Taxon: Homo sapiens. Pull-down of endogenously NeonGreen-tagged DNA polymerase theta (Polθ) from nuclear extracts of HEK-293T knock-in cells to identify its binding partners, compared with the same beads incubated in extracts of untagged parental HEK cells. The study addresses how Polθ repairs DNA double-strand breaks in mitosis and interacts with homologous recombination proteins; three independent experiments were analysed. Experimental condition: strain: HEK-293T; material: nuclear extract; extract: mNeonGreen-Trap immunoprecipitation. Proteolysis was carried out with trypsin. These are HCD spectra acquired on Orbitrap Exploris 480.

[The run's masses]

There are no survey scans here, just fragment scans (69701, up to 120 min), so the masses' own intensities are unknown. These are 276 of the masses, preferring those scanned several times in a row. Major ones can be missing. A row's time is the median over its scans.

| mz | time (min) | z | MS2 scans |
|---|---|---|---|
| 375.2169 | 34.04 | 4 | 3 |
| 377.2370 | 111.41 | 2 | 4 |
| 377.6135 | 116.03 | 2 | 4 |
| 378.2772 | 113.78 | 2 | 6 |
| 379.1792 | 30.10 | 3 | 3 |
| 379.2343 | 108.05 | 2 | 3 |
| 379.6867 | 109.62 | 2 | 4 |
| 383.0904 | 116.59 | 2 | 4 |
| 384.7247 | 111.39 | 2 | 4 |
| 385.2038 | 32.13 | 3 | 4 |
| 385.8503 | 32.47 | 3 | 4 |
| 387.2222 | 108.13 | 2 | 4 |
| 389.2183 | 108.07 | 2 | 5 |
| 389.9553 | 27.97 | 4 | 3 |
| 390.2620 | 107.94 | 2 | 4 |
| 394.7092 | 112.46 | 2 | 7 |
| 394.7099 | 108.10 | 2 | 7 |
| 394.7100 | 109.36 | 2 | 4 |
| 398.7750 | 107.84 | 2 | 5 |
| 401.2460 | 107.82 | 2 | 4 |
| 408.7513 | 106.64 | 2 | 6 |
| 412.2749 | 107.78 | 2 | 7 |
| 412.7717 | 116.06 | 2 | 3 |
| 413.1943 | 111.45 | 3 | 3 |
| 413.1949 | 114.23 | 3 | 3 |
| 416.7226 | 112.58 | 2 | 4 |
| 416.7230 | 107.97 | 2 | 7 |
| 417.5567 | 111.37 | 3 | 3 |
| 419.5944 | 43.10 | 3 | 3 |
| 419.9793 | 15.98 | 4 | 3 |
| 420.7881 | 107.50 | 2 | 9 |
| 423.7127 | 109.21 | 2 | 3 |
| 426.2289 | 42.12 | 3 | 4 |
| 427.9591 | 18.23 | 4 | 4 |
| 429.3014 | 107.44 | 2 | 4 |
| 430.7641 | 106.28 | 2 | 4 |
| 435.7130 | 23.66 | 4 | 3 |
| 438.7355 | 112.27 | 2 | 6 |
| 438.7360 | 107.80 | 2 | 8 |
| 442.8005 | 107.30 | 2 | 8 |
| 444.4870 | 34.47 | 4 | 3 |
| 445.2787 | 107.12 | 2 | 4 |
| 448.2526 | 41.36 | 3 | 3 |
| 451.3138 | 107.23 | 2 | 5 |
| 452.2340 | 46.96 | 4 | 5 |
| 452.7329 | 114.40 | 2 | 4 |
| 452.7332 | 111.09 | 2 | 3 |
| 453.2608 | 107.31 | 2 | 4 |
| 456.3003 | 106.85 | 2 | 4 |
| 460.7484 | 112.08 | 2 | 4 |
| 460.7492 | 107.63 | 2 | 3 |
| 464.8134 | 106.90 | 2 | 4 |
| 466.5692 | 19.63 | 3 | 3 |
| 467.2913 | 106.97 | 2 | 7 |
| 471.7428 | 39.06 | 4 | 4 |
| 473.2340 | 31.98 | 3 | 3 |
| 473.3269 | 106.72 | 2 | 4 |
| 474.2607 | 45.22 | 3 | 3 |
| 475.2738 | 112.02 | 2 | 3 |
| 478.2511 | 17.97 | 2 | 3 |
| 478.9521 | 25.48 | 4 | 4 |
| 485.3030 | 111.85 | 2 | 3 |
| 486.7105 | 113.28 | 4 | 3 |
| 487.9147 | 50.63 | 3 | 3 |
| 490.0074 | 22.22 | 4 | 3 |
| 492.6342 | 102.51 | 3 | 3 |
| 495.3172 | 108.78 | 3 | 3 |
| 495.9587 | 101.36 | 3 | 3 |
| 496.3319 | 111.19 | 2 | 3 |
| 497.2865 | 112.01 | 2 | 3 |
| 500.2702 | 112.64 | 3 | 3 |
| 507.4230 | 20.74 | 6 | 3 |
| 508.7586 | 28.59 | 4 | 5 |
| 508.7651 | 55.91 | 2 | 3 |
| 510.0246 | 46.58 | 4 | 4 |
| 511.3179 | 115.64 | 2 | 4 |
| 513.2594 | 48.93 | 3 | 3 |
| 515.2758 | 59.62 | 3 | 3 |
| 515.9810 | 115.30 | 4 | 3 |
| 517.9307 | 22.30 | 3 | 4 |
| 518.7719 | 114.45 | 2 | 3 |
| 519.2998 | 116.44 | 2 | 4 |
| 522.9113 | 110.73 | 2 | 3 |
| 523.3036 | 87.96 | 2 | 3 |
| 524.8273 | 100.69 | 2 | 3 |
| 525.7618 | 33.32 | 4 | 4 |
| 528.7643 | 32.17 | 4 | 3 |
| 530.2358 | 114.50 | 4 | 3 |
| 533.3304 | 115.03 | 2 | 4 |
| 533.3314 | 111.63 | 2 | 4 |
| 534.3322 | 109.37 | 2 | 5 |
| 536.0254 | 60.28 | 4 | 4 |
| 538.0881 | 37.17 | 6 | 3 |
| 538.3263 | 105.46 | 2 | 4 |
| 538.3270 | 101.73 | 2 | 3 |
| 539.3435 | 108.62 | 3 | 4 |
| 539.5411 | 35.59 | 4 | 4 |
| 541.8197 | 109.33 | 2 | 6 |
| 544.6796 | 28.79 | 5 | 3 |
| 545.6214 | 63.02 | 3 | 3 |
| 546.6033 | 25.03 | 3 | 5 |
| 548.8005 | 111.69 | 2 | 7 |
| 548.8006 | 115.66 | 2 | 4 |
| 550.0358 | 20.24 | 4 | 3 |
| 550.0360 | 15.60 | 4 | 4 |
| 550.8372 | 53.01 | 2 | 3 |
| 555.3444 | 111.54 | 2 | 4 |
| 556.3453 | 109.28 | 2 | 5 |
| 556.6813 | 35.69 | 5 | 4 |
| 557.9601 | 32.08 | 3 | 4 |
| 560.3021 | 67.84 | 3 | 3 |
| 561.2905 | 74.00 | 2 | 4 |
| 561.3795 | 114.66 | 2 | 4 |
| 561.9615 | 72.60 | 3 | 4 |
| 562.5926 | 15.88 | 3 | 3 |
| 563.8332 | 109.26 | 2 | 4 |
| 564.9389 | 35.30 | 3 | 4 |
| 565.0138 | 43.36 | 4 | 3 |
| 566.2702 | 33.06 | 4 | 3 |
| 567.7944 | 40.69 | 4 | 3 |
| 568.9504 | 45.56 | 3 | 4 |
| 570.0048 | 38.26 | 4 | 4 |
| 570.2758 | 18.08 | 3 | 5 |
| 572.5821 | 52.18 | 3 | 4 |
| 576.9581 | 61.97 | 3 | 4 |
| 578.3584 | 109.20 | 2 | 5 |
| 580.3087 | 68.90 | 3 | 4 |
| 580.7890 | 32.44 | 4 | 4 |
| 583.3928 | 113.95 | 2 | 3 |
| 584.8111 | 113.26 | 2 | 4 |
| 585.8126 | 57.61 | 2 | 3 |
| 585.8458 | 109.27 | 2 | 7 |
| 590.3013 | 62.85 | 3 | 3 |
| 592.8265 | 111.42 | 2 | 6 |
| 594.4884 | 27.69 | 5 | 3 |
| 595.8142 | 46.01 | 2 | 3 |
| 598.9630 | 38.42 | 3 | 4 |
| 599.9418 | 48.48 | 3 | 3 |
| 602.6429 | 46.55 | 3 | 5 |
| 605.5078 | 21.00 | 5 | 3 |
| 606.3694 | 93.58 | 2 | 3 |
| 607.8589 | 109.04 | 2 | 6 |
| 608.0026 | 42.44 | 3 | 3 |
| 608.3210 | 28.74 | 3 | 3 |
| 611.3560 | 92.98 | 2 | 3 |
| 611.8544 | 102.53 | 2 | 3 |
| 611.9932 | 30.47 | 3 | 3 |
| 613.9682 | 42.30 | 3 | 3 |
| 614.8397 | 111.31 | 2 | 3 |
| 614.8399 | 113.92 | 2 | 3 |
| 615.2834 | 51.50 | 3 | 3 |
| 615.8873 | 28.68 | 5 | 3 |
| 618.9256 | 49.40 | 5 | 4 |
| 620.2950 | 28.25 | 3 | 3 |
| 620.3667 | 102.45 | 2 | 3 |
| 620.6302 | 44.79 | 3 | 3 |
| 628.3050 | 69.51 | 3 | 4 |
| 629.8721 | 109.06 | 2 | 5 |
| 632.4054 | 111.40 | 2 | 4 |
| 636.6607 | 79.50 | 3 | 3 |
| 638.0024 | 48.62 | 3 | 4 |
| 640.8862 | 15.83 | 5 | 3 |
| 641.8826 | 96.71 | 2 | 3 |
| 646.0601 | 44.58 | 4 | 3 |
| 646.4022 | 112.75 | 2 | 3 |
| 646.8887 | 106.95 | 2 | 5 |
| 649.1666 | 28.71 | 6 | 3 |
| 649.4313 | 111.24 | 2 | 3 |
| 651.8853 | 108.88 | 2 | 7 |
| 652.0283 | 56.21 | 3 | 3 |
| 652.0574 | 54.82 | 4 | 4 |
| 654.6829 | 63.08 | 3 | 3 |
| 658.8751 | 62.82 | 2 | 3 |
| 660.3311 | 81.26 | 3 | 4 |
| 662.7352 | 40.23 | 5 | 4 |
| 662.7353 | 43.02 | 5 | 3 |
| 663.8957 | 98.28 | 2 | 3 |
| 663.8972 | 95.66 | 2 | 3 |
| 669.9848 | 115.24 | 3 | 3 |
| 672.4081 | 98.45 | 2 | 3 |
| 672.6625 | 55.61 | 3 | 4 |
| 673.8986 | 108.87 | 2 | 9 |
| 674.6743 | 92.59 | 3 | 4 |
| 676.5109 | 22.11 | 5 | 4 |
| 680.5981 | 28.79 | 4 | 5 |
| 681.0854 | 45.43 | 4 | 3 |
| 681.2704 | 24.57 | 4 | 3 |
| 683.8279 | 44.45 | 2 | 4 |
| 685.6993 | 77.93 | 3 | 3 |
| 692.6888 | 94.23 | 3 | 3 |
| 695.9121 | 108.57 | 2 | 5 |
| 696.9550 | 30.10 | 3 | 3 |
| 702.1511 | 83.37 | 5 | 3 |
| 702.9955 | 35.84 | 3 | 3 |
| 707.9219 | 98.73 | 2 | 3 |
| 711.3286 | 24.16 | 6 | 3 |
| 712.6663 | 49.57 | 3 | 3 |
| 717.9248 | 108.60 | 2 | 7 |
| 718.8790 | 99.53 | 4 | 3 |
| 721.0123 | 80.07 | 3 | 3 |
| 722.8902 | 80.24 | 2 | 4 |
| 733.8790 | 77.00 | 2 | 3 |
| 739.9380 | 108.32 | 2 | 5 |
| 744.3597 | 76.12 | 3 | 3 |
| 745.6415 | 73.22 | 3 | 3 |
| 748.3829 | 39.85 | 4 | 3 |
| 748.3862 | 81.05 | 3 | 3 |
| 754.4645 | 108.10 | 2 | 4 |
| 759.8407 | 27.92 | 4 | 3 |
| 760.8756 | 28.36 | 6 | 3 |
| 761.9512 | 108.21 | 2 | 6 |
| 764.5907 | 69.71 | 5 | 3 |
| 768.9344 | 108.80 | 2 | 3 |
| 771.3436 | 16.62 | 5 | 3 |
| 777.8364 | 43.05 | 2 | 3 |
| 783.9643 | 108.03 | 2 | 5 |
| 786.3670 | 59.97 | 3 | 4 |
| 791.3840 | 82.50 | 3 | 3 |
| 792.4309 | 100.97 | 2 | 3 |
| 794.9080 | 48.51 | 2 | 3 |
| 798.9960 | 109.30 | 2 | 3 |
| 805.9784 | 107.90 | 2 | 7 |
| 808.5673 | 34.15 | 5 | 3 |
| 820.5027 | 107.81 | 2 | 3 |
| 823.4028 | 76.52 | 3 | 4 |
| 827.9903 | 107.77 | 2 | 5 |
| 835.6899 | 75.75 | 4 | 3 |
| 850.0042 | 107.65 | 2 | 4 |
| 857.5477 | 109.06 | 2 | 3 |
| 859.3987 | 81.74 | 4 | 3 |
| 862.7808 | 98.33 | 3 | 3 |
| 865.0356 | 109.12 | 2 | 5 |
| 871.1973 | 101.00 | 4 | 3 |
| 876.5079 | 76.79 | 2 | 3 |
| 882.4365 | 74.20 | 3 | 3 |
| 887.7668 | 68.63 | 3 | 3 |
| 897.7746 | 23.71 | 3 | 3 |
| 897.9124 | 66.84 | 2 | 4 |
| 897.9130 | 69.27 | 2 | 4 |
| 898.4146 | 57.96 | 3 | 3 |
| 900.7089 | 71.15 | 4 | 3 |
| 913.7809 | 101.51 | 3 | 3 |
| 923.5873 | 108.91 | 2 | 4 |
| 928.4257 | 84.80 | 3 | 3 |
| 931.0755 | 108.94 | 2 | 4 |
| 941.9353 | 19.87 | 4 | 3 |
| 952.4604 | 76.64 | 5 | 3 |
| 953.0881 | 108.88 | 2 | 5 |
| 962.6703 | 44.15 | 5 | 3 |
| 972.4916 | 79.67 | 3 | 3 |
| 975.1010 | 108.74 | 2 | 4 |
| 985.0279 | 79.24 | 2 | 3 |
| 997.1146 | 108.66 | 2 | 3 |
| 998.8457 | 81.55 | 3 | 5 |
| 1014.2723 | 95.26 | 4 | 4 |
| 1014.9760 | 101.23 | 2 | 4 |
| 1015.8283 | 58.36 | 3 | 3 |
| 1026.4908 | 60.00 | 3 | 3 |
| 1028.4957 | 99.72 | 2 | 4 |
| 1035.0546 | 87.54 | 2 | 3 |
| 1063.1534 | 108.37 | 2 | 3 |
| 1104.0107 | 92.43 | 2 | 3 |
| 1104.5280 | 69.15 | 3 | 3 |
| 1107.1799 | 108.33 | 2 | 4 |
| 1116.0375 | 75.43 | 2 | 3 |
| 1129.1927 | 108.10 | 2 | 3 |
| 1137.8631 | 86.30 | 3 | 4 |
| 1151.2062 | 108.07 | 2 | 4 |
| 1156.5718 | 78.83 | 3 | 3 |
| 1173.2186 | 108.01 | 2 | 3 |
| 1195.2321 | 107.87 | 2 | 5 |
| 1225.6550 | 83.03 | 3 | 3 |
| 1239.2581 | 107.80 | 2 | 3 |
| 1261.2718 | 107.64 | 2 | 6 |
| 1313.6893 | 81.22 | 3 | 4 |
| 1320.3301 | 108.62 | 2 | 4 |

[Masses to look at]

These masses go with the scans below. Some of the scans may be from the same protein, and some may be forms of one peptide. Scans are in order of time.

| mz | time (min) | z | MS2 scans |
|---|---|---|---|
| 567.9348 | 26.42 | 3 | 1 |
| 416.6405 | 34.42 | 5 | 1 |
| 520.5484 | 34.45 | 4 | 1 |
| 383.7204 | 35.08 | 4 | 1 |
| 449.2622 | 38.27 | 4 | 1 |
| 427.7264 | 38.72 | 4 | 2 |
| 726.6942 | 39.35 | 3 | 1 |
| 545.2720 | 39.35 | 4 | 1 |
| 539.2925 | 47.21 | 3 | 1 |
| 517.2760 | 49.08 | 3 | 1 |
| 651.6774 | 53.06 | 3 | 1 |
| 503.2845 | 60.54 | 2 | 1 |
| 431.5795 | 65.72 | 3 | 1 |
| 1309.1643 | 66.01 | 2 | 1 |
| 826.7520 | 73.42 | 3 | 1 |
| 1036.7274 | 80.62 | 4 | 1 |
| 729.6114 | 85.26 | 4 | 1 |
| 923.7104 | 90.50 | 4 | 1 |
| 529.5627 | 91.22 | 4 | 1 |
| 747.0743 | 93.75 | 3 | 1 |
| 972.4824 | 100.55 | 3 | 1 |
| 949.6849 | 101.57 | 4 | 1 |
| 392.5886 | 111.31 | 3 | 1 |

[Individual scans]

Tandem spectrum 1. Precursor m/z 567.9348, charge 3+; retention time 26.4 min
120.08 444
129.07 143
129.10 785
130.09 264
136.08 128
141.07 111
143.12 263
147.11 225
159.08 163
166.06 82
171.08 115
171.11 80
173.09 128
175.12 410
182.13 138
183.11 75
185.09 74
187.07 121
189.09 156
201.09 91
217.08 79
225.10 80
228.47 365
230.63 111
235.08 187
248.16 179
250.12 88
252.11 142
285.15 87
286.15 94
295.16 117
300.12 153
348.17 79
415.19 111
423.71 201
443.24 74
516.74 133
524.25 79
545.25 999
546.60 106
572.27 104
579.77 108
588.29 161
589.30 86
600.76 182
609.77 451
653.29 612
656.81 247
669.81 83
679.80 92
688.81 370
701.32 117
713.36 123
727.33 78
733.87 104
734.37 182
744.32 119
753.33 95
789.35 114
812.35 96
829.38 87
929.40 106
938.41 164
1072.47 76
Assignment: M[+15.9949]ELHQLTEEDRER
Confidence: 90%
Source protein: Nesprin-2 (SYNE2, Q8WXH0)
Identified fragments:
* 175.12 = y1+
* 656.81 = y10++
* 588.29 = y9++
* 713.36 = y11++
* 230.63 = y3++
* 579.77 = y9-NH3++
* 546.60 = prec-CH4SO+++
* 286.15 = y2-H2O+
* 524.25 = y8++
* 443.24 = y3-NH3+

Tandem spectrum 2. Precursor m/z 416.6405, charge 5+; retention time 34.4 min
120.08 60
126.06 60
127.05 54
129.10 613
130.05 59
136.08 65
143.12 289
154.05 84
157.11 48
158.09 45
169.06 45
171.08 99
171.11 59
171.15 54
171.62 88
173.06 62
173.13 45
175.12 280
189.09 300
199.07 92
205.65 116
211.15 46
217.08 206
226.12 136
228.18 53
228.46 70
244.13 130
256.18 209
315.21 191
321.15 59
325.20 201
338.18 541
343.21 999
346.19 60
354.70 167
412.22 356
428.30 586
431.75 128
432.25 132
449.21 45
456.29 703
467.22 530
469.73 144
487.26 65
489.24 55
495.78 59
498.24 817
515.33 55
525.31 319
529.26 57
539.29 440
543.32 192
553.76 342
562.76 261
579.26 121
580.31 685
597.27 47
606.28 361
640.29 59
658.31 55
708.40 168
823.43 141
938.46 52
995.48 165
Assignment: LENHVNDIKKPFVIKER
Confidence: 60%
Could also be: anything else (confidence 40%)
Source protein: Nesprin-2 (SYNE2, Q8WXH0), if the peptide is right
Identified fragments:
* 175.12 = y1+
* 432.25 = y3+
* 120.08 = F immonium
* 157.11 = y1-H2O+
* 158.09 = y1-NH3+
Likely also present: RVSISEGDDKIEYR/4 at m/z 417.47, with b2+ 256.18, y2+ 338.18, b3+ 343.21, b4+ 456.29, y3+ 467.22, b5+ 543.32, y4+ 580.31, y5+ 708.40, y6+ 823.43, y8+ 995.48

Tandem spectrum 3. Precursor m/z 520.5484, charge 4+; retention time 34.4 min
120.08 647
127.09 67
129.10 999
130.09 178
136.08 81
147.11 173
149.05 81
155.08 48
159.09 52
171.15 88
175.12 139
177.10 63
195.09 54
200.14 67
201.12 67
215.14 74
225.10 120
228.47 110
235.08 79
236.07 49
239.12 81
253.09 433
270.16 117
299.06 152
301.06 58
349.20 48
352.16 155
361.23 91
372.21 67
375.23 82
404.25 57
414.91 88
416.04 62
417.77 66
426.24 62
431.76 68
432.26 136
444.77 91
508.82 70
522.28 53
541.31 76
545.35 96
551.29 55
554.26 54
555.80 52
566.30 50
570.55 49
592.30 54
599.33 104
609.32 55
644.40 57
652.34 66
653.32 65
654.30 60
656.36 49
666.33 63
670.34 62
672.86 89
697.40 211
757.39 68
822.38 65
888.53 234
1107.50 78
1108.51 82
Assignment: LENHVNDIKKPFVIKER
Confidence: 90%
Source protein: Nesprin-2 (SYNE2, Q8WXH0)
Identified fragments:
* 120.08 = F immonium
* 888.53 = y7+
* 175.12 = y1+
* 432.26 = y3+
* 545.35 = y4+
* 444.77 = y7++
* 215.14 = a2+
* 508.82 = y8++
* 822.38 = b7+

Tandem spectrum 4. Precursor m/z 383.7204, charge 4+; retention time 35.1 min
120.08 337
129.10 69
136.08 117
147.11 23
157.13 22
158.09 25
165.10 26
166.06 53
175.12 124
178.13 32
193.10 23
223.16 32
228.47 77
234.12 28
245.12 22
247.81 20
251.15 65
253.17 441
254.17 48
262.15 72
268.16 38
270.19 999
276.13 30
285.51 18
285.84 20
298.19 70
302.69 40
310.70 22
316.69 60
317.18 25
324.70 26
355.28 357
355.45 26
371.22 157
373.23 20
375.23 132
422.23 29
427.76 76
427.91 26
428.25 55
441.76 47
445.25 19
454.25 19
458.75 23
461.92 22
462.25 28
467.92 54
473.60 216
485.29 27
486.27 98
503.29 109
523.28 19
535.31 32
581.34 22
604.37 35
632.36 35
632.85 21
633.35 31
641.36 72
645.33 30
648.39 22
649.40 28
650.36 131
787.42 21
Assignment: LHQRLPHFQLSR
Confidence: 99%
Source protein: Transmembrane protein 33 (TMEM33, P57088)
Identified fragments:
* 120.08 = F immonium
* 473.60 = y11+++
* 375.23 = y3+
* 650.36 = y5+
* 175.12 = y1+
* 503.29 = y4+
* 486.27 = y4-NH3+
* 262.15 = y2+
* 641.36 = y10++
* 251.15 = b2+
* 441.76 = b7++
* 268.16 = b4++
* 535.31 = b4+
* 223.16 = a2+
* 633.35 = y10-NH3++ M+1
* 485.29 = y4-H2O+
* 427.91 = y10+++
* 324.70 = b5++
* 355.45 = y11++++
* 158.09 = y1-NH3+
* 648.39 = b5+
* 245.12 = y2-NH3+
* 632.85 = y10-NH3++
* 787.42 = y6+
* 373.23 = b6++

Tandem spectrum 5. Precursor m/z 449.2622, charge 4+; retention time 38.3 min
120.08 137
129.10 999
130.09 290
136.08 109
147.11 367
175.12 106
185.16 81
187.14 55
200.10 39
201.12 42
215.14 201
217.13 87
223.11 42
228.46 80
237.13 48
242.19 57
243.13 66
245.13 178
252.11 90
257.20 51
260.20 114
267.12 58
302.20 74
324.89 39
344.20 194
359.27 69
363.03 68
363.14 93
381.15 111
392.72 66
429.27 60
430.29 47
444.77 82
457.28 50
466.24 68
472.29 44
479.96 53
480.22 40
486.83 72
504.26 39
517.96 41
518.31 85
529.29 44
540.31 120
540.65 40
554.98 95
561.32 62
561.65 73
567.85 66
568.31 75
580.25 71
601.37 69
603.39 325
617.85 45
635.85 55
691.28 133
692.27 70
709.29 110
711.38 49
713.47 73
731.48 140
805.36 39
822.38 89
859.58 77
Relative to scan 3, the neutral mass is about 285.14 Da lighter. Recurring here: that scan's b7+. Moved by the same mass, divided by the ion's charge: that scan's y3+ to 147.11 (y1+ here), y7+ to 603.39 (y5+ here), y7++ to 302.20 (y5++ here).
Assignment: LENHVNDIKKPFVIK
Confidence: 99%
Source protein: Nesprin-2 (SYNE2, Q8WXH0)
Identified fragments:
* 129.10 = y1-H2O+
* 147.11 = y1+
* 603.39 = y5+
* 130.09 = y1-NH3+
* 215.14 = a2+
* 344.20 = int. PFV
* 731.48 = y6+
* 120.08 = F immonium
* 260.20 = y2+
* 381.15 = int. ENH
* 363.14 = int. ENH-H2O
* 822.38 = b7+
* 859.58 = y7+
* 302.20 = y5++
* 486.83 = y8++
* 601.37 = y10++
* 359.27 = y3+
* 243.13 = b2+
* 242.19 = y2-H2O+
* 635.85 = b11-H2O++
* 479.96 = y12+++
* 457.28 = int. PFVI
* 430.29 = y7++
* 472.29 = int. KPFV
* 324.89 = y8+++

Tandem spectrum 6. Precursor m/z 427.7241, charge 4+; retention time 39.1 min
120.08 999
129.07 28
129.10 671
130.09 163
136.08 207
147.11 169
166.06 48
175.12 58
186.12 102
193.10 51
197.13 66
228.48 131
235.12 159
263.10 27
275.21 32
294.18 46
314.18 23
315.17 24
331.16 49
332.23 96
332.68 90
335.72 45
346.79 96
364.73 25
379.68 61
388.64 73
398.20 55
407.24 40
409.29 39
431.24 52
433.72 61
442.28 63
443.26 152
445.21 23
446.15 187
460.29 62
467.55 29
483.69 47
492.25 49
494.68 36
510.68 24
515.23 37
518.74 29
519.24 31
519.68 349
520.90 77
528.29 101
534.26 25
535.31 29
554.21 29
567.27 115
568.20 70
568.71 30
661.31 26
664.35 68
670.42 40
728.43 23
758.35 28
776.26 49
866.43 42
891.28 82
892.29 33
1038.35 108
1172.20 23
Assignment: RHLQEMANSLPHFK
Confidence: 99%
Source protein: Nesprin-2 (SYNE2, Q8WXH0)
Identified fragments:
* 120.08 = F immonium
* 129.10 = y1-H2O+
* 147.11 = y1+
* 130.09 = y1-NH3+
* 528.29 = y4+
* 332.68 = b5++
* 664.35 = b5+
* 433.72 = b7++
* 398.20 = b6++
* 431.24 = y3+
* 294.18 = y2+
* 866.43 = b7+
* 407.24 = b3+
* 535.31 = b4+
* 534.26 = b9++
* 315.17 = int. NSL

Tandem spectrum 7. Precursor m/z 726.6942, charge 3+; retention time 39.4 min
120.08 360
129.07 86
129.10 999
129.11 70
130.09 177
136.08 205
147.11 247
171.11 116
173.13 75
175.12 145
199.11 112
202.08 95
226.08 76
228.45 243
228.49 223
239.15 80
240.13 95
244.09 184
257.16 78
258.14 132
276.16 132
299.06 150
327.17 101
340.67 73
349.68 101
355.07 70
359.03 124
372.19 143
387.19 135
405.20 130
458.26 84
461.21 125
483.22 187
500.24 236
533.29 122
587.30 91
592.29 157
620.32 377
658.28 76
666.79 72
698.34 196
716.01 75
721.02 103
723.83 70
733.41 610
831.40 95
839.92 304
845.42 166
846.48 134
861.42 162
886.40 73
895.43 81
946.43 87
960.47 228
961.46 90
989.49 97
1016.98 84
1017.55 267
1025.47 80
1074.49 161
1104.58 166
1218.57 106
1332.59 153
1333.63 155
Assignment: KQDQPTFDNSGNILSKEEK
Confidence: 99%
Source protein: Nesprin-2 (SYNE2, Q8WXH0)
Identified fragments:
* 129.10 = y1-H2O+
* 733.41 = y6+
* 620.32 = y5+
* 120.08 = b2-H2O++
* 839.92 = y15++
* 1017.55 = y9+
* 147.11 = y1+
* 500.24 = b4+
* 698.34 = b6+
* 483.22 = b4-NH3+
* 244.09 = int. QD
* 130.09 = y1-NH3+
* 845.42 = b7+
* 1104.58 = y10+
* 1074.49 = b9+
* 1332.59 = b12+
* 372.19 = b3+
* 387.19 = y3-H2O+
* 846.48 = y7+
* 258.14 = y2-H2O+
* 276.16 = y2+
* 405.20 = y3+
* 461.21 = int. PTFD
* 533.29 = y4+
* 171.11 = int. PT-CO
* 199.11 = int. PT
* 721.02 = prec-NH3+++
* 327.17 = int. QPT
* 349.68 = b6++
* 202.08 = int. NS
* 831.40 = y15-NH3++
* 240.13 = b2-NH3+
* 961.46 = y17++
* 458.26 = int. LSKE
* 1016.98 = y18-NH3++
* 895.43 = y16-NH3++
* 239.15 = b2-H2O+
* 257.16 = b2+
* 658.28 = b12-NH3++
* 340.67 = b6-H2O++
* 666.79 = b12++

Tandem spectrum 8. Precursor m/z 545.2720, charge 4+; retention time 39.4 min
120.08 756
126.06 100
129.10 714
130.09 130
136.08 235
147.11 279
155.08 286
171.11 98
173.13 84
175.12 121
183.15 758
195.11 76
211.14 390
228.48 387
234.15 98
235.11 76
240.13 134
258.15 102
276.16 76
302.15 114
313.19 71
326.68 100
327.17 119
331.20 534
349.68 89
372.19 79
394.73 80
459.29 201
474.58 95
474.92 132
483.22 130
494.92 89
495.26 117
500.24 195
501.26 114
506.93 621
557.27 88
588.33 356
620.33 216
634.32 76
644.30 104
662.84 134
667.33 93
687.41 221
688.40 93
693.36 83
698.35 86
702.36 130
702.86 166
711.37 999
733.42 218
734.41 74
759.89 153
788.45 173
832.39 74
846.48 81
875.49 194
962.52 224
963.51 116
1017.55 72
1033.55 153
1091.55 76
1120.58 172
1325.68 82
Same neutral mass as scan 7, in a different charge state and at about the same time. Recurring here: that scan's b6+, b6++, y1+, y2+, y5+, y6+, y7+ and y9+.
Assignment: KQDQPTFDNSGNILSKEEK
Confidence: 99%
Source protein: Nesprin-2 (SYNE2, Q8WXH0)
Identified fragments:
* 120.08 = b2-H2O++
* 129.10 = y1-H2O+
* 147.11 = y1+
* 733.42 = y6+
* 620.33 = y5+
* 500.24 = b4+
* 240.13 = b2-NH3+
* 483.22 = b4-NH3+
* 130.09 = y1-NH3+
* 302.15 = y5-NH3++
* 258.15 = y2-H2O+
* 667.33 = y12++
* 349.68 = b6++
* 698.35 = b6+
* 846.48 = y7+
* 372.19 = b3+
* 276.16 = y2+
* 1017.55 = y9+
Likely also present: LPPGFSASSTVEKPSK/3 at m/z 544.63, with b2+ 211.14, y2+ 234.15, y3+ 331.20, y4+ 459.29, y5+ 588.33, y7+ 788.45, y9+ 962.52, y10+ 1033.55

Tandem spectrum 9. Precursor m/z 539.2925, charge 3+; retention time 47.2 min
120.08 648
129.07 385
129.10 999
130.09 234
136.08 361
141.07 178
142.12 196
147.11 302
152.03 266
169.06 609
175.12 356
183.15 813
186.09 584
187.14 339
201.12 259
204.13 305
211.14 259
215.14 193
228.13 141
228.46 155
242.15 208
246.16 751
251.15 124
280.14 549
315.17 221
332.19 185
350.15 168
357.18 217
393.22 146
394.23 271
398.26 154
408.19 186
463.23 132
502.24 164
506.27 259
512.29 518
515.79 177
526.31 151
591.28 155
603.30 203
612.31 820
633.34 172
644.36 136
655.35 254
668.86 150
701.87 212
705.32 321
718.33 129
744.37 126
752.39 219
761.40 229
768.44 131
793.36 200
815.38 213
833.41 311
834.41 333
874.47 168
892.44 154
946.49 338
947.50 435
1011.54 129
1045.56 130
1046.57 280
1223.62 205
Assignment: LTDLQVIKNETDAR
Confidence: 99%
Source protein: Nesprin-2 (SYNE2, Q8WXH0)
Identified fragments:
* 246.16 = y2+
* 175.12 = y1+
* 187.14 = a2+
* 946.49 = y8+
* 834.41 = y7+ M+1
* 705.32 = y6+
* 833.41 = y7+
* 215.14 = b2+
* 1045.56 = y9+

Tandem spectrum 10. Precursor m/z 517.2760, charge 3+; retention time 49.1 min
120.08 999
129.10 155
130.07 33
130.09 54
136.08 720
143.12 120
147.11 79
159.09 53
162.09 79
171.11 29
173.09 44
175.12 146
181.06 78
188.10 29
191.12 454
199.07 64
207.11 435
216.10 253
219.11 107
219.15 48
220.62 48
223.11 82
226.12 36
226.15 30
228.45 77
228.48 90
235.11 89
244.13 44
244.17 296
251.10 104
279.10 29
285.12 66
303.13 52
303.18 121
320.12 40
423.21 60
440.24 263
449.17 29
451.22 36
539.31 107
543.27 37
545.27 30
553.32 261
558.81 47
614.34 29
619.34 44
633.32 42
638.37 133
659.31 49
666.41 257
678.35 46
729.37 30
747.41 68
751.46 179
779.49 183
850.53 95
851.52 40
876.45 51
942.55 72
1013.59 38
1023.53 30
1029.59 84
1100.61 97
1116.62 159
Assignment: AFSQSSYLIIHQR
Confidence: 99%
Source protein: Zinc finger protein 397 (ZNF397, Q8NF99)
Identified fragments:
* 120.08 = F immonium
* 136.08 = Y immonium
* 191.12 = a2+
* 207.11 = int. FS-CO
* 440.24 = y3+
* 553.32 = y4+
* 666.41 = y5+
* 216.10 = int. SQ
* 779.49 = y6+
* 1116.62 = y9+
* 175.12 = y1+
* 303.18 = y2+
* 219.11 = b2+
* 251.10 = int. SY
* 235.11 = int. FS
* 1029.59 = y8+
* 223.11 = int. SY-CO
* 942.55 = y7+
* 285.12 = int. SQS-H2O
* 423.21 = y3-NH3+
* 303.13 = int. SQS
* 220.62 = y3++
* 558.81 = y9++
* 451.22 = int. SSYL
* 188.10 = int. SQ-CO

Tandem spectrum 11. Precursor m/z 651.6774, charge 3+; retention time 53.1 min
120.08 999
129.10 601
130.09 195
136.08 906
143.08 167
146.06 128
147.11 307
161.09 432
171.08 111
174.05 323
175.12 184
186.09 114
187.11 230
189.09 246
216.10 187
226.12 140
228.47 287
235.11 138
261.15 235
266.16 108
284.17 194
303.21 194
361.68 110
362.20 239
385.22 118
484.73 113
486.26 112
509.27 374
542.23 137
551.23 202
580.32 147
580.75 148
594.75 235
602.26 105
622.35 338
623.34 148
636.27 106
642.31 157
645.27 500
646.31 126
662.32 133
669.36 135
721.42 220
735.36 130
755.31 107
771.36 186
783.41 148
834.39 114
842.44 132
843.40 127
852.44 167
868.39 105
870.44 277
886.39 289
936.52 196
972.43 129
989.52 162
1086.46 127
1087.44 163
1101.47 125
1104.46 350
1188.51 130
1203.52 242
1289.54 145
Assignment: LRSPSQGGSFSQVIFTNK
Confidence: 99%
Source protein: Zinc finger protein 397 (ZNF397, Q8NF99)
Identified fragments:
* 120.08 = F immonium
* 129.10 = y1-H2O+
* 509.27 = y4+
* 622.35 = y5+
* 147.11 = y1+
* 870.44 = b9+
* 362.20 = y3+
* 261.15 = y2+
* 721.42 = y6+
* 936.52 = y8+
* 130.09 = y1-NH3+
* 852.44 = b9-H2O+
* 783.41 = b8+
* 669.36 = b6+
* 842.44 = a9+

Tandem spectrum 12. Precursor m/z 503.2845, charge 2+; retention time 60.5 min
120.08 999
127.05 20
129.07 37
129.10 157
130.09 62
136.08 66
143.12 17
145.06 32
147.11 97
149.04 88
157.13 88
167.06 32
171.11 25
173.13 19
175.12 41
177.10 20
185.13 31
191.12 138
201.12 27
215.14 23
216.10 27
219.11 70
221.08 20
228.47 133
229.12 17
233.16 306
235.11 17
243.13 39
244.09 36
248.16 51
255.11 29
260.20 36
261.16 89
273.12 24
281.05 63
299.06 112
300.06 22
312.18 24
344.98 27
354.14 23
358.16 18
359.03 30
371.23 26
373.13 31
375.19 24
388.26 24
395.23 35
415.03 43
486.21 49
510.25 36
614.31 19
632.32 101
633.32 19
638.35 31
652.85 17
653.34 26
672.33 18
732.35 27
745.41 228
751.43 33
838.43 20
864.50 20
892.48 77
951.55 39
Assignment: LFLEDQLK
Confidence: 99%
Source protein: Nesprin-2 (SYNE2, Q8WXH0)
Identified fragments:
* 120.08 = F immonium
* 233.16 = a2+
* 745.41 = y6+
* 129.10 = y1-H2O+
* 632.32 = y5+
* 147.11 = y1+
* 261.16 = b2+
* 892.48 = y7+
* 130.09 = y1-NH3+
* 243.13 = int. LE
* 260.20 = y2+
* 244.09 = int. DQ
* 373.13 = int. EDQ
* 216.10 = int. DQ-CO
* 371.23 = y3-NH3+
* 388.26 = y3+
* 215.14 = int. LE-CO
* 614.31 = y5-H2O+
Likely also present: FAIGSQVSEHSIIKDFTK/4 at m/z 502.52, with b2+ 219.11, y2+ 248.16, y3+ 395.23, y4+ 510.25, y5+ 638.35, y6+ 751.43, y8+ 951.55

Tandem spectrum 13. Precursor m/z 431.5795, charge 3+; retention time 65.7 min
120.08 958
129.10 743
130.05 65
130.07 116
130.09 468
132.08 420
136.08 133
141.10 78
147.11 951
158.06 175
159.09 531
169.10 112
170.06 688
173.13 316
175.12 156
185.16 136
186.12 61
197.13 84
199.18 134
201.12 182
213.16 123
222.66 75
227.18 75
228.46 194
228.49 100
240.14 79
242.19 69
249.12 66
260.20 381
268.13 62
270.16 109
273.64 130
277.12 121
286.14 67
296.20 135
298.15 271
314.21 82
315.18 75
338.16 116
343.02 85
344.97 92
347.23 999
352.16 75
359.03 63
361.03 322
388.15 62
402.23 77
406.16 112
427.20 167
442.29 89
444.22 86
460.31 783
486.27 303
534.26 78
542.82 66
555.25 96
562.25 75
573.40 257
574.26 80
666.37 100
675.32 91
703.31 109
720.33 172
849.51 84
Assignment: WKEFEIISLK
Confidence: 99%
Source protein: Nesprin-2 (SYNE2, Q8WXH0)
Identified fragments:
* 347.23 = y3+
* 120.08 = F immonium
* 147.11 = y1+
* 460.31 = y4+
* 129.10 = y1-H2O+
* 159.09 = W immonium
* 130.09 = y1-NH3+
* 260.20 = y2+
* 173.13 = int. IS-CO
* 298.15 = b2-NH3+
* 573.40 = y5+
* 201.12 = int. IS
* 720.33 = b5+
* 427.20 = b3-NH3+
* 296.20 = int. IIS-H2O
* 199.18 = int. II-CO
* 277.12 = int. EF
* 406.16 = int. EFE
* 703.31 = b5-NH3+
* 444.22 = b3+
* 849.51 = y7+
* 314.21 = int. IIS
* 574.26 = b4-NH3+
* 534.26 = int. KEFE
* 352.16 = b5-NH3++
* 227.18 = int. II
* 315.18 = b2+
* 242.19 = y2-H2O+
* 249.12 = int. EF-CO
* 388.15 = int. EFE-H2O

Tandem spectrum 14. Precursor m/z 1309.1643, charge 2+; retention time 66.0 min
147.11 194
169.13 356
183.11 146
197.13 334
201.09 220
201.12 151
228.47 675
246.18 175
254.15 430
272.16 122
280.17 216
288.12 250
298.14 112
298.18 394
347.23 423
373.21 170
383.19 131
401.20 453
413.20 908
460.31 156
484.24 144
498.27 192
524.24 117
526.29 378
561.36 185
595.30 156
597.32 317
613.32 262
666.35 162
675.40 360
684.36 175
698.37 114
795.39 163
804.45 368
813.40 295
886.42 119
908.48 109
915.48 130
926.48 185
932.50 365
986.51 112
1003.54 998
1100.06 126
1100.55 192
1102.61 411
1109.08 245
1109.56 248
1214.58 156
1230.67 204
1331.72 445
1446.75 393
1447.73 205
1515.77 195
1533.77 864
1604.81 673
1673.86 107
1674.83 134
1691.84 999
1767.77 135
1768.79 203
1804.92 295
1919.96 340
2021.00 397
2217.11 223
Assignment: LSAEPVTDLSASDTQVAQENTLTVK
Confidence: 99%
Source protein: Nesprin-2 (SYNE2, Q8WXH0)
Identified fragments:
* 1691.84 = y16+
* 1003.54 = y9+
* 413.20 = int. PVTD
* 1533.77 = y14+
* 1604.81 = y15+
* 401.20 = b4+
* 1331.72 = y12+
* 254.15 = b3-H2O+
* 347.23 = y3+
* 1102.61 = y10+
* 2021.00 = y19+
* 298.18 = int. PVT
* 1446.75 = y13+
* 526.29 = int. PVTDL
* 804.45 = y7+
* 932.50 = y8+
* 675.40 = y6+
* 169.13 = int. PV-CO
* 1919.96 = y18+
* 197.13 = int. PV
* 597.32 = b6+
* 813.40 = b8+
* 1804.92 = y17+
* 613.32 = int. PVTDLS
* 288.12 = int. SAE
* 2217.11 = y21+
* 201.09 = int. AE
* 280.17 = int. PVT-H2O
* 1230.67 = y11+
* 1515.77 = y14-H2O+
* 147.11 = y1+
* 1100.55 = y21-NH3++
* 926.48 = b9+
* 561.36 = y5+
* 246.18 = y2+
* 373.21 = a4+
* 795.39 = b8-H2O+
* 460.31 = y4+
* 201.12 = b2+
* 183.11 = b2-H2O+
* 1674.83 = y16-NH3+
* 383.19 = b4-H2O+
* 915.48 = y8-NH3+
* 1100.06 = y21-H2O++
* 272.16 = b3+
* 698.37 = b7+
* 298.14 = int. AEP
* 986.51 = y9-NH3+
* 908.48 = b9-H2O+

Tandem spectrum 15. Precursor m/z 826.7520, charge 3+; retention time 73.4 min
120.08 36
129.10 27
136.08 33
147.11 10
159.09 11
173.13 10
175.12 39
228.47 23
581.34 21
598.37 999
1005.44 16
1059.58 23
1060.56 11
Assignment: YHPTAGSYQLQFALQQLEQQK
Confidence: 60%
Could also be: anything else (confidence 40%)
Source protein: Tubulin polyglutamylase TTLL5 (TTLL5, Q6EMB2), if the peptide is right
Identified fragments:
* 120.08 = F immonium
* 136.08 = Y immonium
* 129.10 = y1-H2O+
* 1005.44 = b9+
* 147.11 = y1+

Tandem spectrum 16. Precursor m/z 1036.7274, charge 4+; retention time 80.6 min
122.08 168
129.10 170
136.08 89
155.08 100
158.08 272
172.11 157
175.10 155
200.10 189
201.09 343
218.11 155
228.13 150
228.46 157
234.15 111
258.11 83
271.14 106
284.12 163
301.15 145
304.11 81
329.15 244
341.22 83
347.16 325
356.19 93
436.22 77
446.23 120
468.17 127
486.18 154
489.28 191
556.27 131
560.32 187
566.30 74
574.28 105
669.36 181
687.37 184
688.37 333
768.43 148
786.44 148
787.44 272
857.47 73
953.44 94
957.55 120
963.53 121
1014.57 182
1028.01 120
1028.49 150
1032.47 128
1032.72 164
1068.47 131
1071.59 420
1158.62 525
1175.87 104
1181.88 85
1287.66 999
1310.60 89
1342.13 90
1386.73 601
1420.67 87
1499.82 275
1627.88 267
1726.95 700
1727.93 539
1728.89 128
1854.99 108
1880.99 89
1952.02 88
Assignment: QATSDVQESTQESAAVE[+14.0157]KLEEDW[+15.9949]EINKDSAVEMAMSK
Confidence: 40%
Could also be: anything else (confidence 60%)
Source protein: Nesprin-2 (SYNE2, Q8WXH0), if the peptide is right
Identified fragments:
* 200.10 = b2+
* 129.10 = y1-H2O+
* 1032.72 = prec-NH3++++ M+1
* 284.12 = b3-NH3+
* 172.11 = a2+
* 486.18 = b5-NH3+
* 301.15 = b3+
* 1068.47 = y10+
* 1032.47 = prec-NH3++++
* 234.15 = y2+
* 953.44 = y9+
* 1310.60 = y12+
* 1420.67 = y25++
* 436.22 = y4+

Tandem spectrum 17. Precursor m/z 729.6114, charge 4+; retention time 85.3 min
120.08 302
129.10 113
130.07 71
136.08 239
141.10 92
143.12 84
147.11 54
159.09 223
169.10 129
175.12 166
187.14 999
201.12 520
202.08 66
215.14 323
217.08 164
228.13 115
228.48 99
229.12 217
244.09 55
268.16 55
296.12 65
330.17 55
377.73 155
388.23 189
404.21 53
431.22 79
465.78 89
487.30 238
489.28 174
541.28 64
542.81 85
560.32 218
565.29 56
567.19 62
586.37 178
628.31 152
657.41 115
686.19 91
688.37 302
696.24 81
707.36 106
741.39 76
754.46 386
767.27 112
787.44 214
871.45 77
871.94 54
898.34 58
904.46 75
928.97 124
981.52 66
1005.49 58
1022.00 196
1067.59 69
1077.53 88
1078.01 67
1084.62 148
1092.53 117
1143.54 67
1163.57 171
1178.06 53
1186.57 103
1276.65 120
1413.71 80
Assignment: TLTDISNQWDNTLHLASTYLSHQEK
Confidence: 99%
Source protein: Nesprin-2 (SYNE2, Q8WXH0)
Identified fragments:
* 187.14 = a2+
* 215.14 = b2+
* 136.08 = Y immonium
* 159.09 = W immonium
* 1022.00 = y17++
* 1163.57 = y10+
* 628.31 = y5+
* 928.97 = y16++
* 1276.65 = y11+
* 1092.53 = y9+
* 129.10 = y1-H2O+
* 707.36 = y12++
* 1186.57 = y20++
* 1077.53 = y18-NH3++
* 1413.71 = y12+
* 431.22 = b4+
* 871.45 = y15++
* 741.39 = y6+
* 904.46 = y7+
* 130.07 = y2-NH3++
* 541.28 = y4+
* 1005.49 = y8+
* 147.11 = y1+
* 1178.06 = y20-NH3++
* 404.21 = y3+

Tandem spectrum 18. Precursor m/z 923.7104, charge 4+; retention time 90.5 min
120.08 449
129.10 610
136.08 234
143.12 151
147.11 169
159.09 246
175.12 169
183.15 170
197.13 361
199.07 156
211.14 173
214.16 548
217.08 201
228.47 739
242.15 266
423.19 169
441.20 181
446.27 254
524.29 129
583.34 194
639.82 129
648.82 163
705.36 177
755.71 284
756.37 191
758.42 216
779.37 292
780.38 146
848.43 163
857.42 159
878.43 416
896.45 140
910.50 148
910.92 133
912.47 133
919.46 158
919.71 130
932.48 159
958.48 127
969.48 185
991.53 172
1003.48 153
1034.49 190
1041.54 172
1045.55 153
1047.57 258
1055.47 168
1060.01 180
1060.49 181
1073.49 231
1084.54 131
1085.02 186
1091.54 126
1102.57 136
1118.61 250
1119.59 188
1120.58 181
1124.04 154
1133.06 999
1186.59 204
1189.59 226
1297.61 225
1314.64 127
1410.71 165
Assignment: QLSEIEEEDKLLPTEDQSFNDLAHDVIHWIK
Confidence: 90%
Source protein: Nesprin-2 (SYNE2, Q8WXH0)
Identified fragments:
* 1133.06 = y19++
* 129.10 = y1-H2O+
* 214.16 = a2+
* 120.08 = F immonium
* 755.71 = y19+++
* 242.15 = b2+
* 1047.57 = y8+
* 446.27 = y3+
* 1118.61 = y9+
* 159.09 = W immonium
* 1189.59 = y20++
* 1297.61 = b11-NH3+
* 217.08 = int. SE
* 583.34 = y4+
* 1034.49 = b18-NH3++
* 969.48 = y16++
* 441.20 = b4-NH3+
* 705.36 = b12-H2O++
* 211.14 = int. LP
* 183.15 = int. LP-CO
* 147.11 = y1+
* 1410.71 = b12-NH3+
* 648.82 = b11-H2O++
* 919.46 = prec-NH3++++
* 199.07 = int. SE-H2O
* 1124.04 = y19-H2O++
* 910.50 = y7+
* 1084.54 = y18++
* 919.71 = prec-NH3++++ M+1
* 524.29 = y8++
* 1314.64 = b11+

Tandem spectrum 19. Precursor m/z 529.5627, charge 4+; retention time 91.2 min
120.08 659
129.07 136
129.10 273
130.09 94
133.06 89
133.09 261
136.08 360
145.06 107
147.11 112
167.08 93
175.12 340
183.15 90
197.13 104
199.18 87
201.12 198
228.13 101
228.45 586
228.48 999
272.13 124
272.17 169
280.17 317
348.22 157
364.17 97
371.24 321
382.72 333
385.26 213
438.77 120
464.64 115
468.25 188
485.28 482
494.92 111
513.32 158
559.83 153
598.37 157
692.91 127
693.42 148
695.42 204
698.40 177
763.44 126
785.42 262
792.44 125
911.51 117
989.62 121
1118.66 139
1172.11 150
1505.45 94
Assignment: KGHVLLDLLEVLSGQQLPR
Confidence: 99%
Source protein: Nesprin-2 (SYNE2, Q8WXH0)
Identified fragments:
* 175.12 = y1+
* 785.42 = y7+
* 385.26 = y3+
* 698.40 = y6+
* 272.17 = y2+
* 513.32 = y4+
* 559.83 = b10++
* 1118.66 = b10+
* 763.44 = b7+
* 989.62 = b9+
* 438.77 = b8++

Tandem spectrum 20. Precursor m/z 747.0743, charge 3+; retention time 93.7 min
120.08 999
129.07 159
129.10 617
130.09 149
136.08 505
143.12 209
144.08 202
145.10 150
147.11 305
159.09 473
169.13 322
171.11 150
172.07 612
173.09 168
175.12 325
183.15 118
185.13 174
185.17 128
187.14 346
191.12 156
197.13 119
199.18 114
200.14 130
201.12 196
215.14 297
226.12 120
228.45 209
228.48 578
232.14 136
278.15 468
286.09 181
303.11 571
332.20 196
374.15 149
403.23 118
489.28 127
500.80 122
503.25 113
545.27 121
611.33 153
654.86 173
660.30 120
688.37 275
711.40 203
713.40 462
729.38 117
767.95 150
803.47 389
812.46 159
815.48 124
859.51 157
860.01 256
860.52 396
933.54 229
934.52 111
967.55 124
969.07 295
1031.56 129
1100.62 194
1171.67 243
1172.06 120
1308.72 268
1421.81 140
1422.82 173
Assignment: NGMAFLAIIHALRPDLIDMK
Confidence: 99%
Source protein: Nesprin-2 (SYNE2, Q8WXH0)
Identified fragments:
* 120.08 = F immonium
* 129.10 = y1-H2O+
* 172.07 = b2+
* 303.11 = b3+
* 278.15 = y2+
* 860.52 = y15++ M+1
* 803.47 = y14++
* 147.11 = y1+
* 969.07 = y17++
* 1308.72 = y11+
* 860.01 = y15++
* 1171.67 = y10+
* 933.54 = y16++
* 711.40 = y12++
* 144.08 = a2+
* 332.20 = int. AFL
* 1100.62 = y9+
* 286.09 = b3-NH3+
* 654.86 = y11++
* 1422.82 = y12+ M+1
* 767.95 = y13++
* 374.15 = b4+
* 130.09 = y1-NH3+
* 1421.81 = y12+

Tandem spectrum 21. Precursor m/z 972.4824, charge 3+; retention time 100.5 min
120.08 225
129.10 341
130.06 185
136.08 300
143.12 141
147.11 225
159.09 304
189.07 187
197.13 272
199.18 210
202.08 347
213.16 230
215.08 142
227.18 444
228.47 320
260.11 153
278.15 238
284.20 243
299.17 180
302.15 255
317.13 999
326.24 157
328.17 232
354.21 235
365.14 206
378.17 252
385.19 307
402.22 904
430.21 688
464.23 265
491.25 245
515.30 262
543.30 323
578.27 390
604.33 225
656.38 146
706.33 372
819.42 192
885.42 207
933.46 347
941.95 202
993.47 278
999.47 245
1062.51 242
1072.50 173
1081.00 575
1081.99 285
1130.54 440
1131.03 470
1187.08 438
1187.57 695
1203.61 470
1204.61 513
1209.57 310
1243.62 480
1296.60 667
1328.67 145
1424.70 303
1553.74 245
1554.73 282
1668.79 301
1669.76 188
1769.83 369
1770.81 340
Assignment: GAMGIILVYDITDEKSFENIQNWMK
Confidence: 99%
Source protein: Ras-related protein Rab-13 (RAB13, P51153)
Identified fragments:
* 317.13 = b4+
* 402.22 = a5+
* 1187.57 = y19++ M+1
* 430.21 = b5+
* 1296.60 = y10+
* 1081.00 = y17++
* 1243.62 = y20++
* 227.18 = int. II
* 1130.54 = y18++
* 1187.08 = y19++
* 578.27 = y4+
* 706.33 = y5+
* 1769.83 = y14+
* 933.46 = y7+
* 129.10 = y1-H2O+
* 543.30 = b6+
* 1209.57 = y9+
* 159.09 = W immonium
* 1424.70 = y11+
* 1668.79 = y13+
* 136.08 = Y immonium
* 1554.73 = y12+ M+1
* 464.23 = y3+
* 515.30 = a6+
* 302.15 = int. MGI
* 378.17 = int. VYD
* 491.25 = int. LVYD
* 1553.74 = y12+
* 999.47 = y16++
* 284.20 = int. GII
* 1062.51 = y8+
* 278.15 = y2+
* 213.16 = int. LV
* 147.11 = y1+
* 120.08 = F immonium
* 199.18 = int. II-CO
* 885.42 = y14++
* 941.95 = y15++
* 819.42 = y6+
* 189.07 = int. MG
* 1072.50 = y17-NH3++
* 326.24 = int. ILV
* 260.11 = b3+
* 656.38 = b7+
* 1328.67 = y22++

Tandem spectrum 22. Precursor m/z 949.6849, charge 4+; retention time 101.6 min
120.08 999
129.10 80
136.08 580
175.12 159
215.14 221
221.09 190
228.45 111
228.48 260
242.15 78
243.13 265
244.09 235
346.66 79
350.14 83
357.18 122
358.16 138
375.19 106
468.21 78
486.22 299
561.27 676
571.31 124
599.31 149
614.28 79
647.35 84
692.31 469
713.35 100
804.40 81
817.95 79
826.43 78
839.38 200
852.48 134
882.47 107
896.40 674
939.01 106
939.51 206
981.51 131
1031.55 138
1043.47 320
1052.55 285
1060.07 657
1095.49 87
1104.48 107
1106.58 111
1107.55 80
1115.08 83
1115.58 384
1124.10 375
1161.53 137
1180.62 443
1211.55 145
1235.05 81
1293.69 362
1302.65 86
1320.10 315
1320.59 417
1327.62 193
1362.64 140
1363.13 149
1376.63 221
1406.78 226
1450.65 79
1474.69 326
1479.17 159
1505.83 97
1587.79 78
Assignment: YGEQGLREGSGGGGGMDDIFSHIFGGGLFGFMGNQSR selected as M+1
Confidence: 90%
Source protein: DnaJ homolog subfamily A member 2 (DNAJA2, O60884)
Identified fragments:
* 120.08 = F immonium
* 561.27 = y5+
* 896.40 = y8+
* 136.08 = Y immonium
* 692.31 = y6+
* 1474.69 = y14+
* 1043.47 = y9+
* 1376.63 = b28++
* 839.38 = y7+
* 1327.62 = y13+
* 221.09 = b2+
* 175.12 = y1+
* 1104.48 = b22++
* 350.14 = b3+
* 804.40 = b7+
* 346.66 = y6++
* 1587.79 = y15+

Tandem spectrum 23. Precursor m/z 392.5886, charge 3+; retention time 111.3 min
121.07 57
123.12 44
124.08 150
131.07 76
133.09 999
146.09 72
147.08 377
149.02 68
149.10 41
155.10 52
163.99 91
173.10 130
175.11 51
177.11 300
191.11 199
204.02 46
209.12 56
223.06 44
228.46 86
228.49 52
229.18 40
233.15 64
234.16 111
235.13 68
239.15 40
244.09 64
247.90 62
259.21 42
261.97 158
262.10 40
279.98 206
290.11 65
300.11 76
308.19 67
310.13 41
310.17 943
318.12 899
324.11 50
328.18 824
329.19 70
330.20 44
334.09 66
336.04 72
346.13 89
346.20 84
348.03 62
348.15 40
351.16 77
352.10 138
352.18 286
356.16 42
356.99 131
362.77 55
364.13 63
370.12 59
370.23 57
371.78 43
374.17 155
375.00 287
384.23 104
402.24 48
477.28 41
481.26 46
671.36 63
Assignment: none found

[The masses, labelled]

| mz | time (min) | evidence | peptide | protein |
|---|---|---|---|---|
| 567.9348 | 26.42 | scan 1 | M[+15.9949]ELHQLTEEDRER | SYNE2 |
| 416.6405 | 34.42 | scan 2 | LENHVNDIKKPFVIKER (uncertain) | SYNE2, if the peptide is right |
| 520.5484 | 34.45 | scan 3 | LENHVNDIKKPFVIKER | SYNE2 |
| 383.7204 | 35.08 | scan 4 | LHQRLPHFQLSR | TMEM33 |
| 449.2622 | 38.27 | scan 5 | LENHVNDIKKPFVIK | SYNE2 |
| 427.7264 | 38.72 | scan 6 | RHLQEMANSLPHFK | SYNE2 |
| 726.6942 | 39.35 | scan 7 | KQDQPTFDNSGNILSKEEK | SYNE2 |
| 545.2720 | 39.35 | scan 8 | KQDQPTFDNSGNILSKEEK | SYNE2 |
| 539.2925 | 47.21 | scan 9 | LTDLQVIKNETDAR | SYNE2 |
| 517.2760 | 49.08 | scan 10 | AFSQSSYLIIHQR | ZNF397 |
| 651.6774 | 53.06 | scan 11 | LRSPSQGGSFSQVIFTNK | ZNF397 |
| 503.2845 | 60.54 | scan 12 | LFLEDQLK | SYNE2 |
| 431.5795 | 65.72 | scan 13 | WKEFEIISLK | SYNE2 |
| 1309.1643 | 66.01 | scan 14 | LSAEPVTDLSASDTQVAQENTLTVK | SYNE2 |
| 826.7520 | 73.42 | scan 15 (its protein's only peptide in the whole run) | YHPTAGSYQLQFALQQLEQQK (uncertain) | TTLL5, if the peptide is right (rests on one peptide) |
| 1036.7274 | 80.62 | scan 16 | QATSDVQESTQESAAVE[+14.0157]KLEEDW[+15.9949]EINKDSAVEMAMSK (only a guess) | SYNE2, if the peptide is right |
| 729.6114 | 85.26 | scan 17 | TLTDISNQWDNTLHLASTYLSHQEK | SYNE2 |
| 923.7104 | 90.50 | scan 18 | QLSEIEEEDKLLPTEDQSFNDLAHDVIHWIK | SYNE2 |
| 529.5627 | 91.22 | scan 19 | KGHVLLDLLEVLSGQQLPR | SYNE2 |
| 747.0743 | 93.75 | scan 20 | NGMAFLAIIHALRPDLIDMK | SYNE2 |
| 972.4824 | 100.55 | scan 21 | GAMGIILVYDITDEKSFENIQNWMK | RAB13 |
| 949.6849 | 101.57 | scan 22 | YGEQGLREGSGGGGGMDDIFSHIFGGGLFGFMGNQSR selected as M+1 | DNAJA2 |
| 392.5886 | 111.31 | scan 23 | unknown | - |

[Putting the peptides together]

- Scans 1, 3, 5, 6, 7, 8, 9, 12, 13, 14, 17, 18, 19 and 20: 13 peptides of Nesprin-2 (SYNE2, Q8WXH0). These scans cover residues 63-81, 212-231, 677-695, 1156-1196, 1337-1361, 1485-1498, 1669-1681, 2028-2058, 2115-2139 and 2911-2918 of its 6885 residues. Scans 2 and 16 may belong here too.
- Scans 10 and 11: 2 peptides of Zinc finger protein 397 (ZNF397, Q8NF99). These scans cover residues 234-251 and 377-389 of its 534 residues.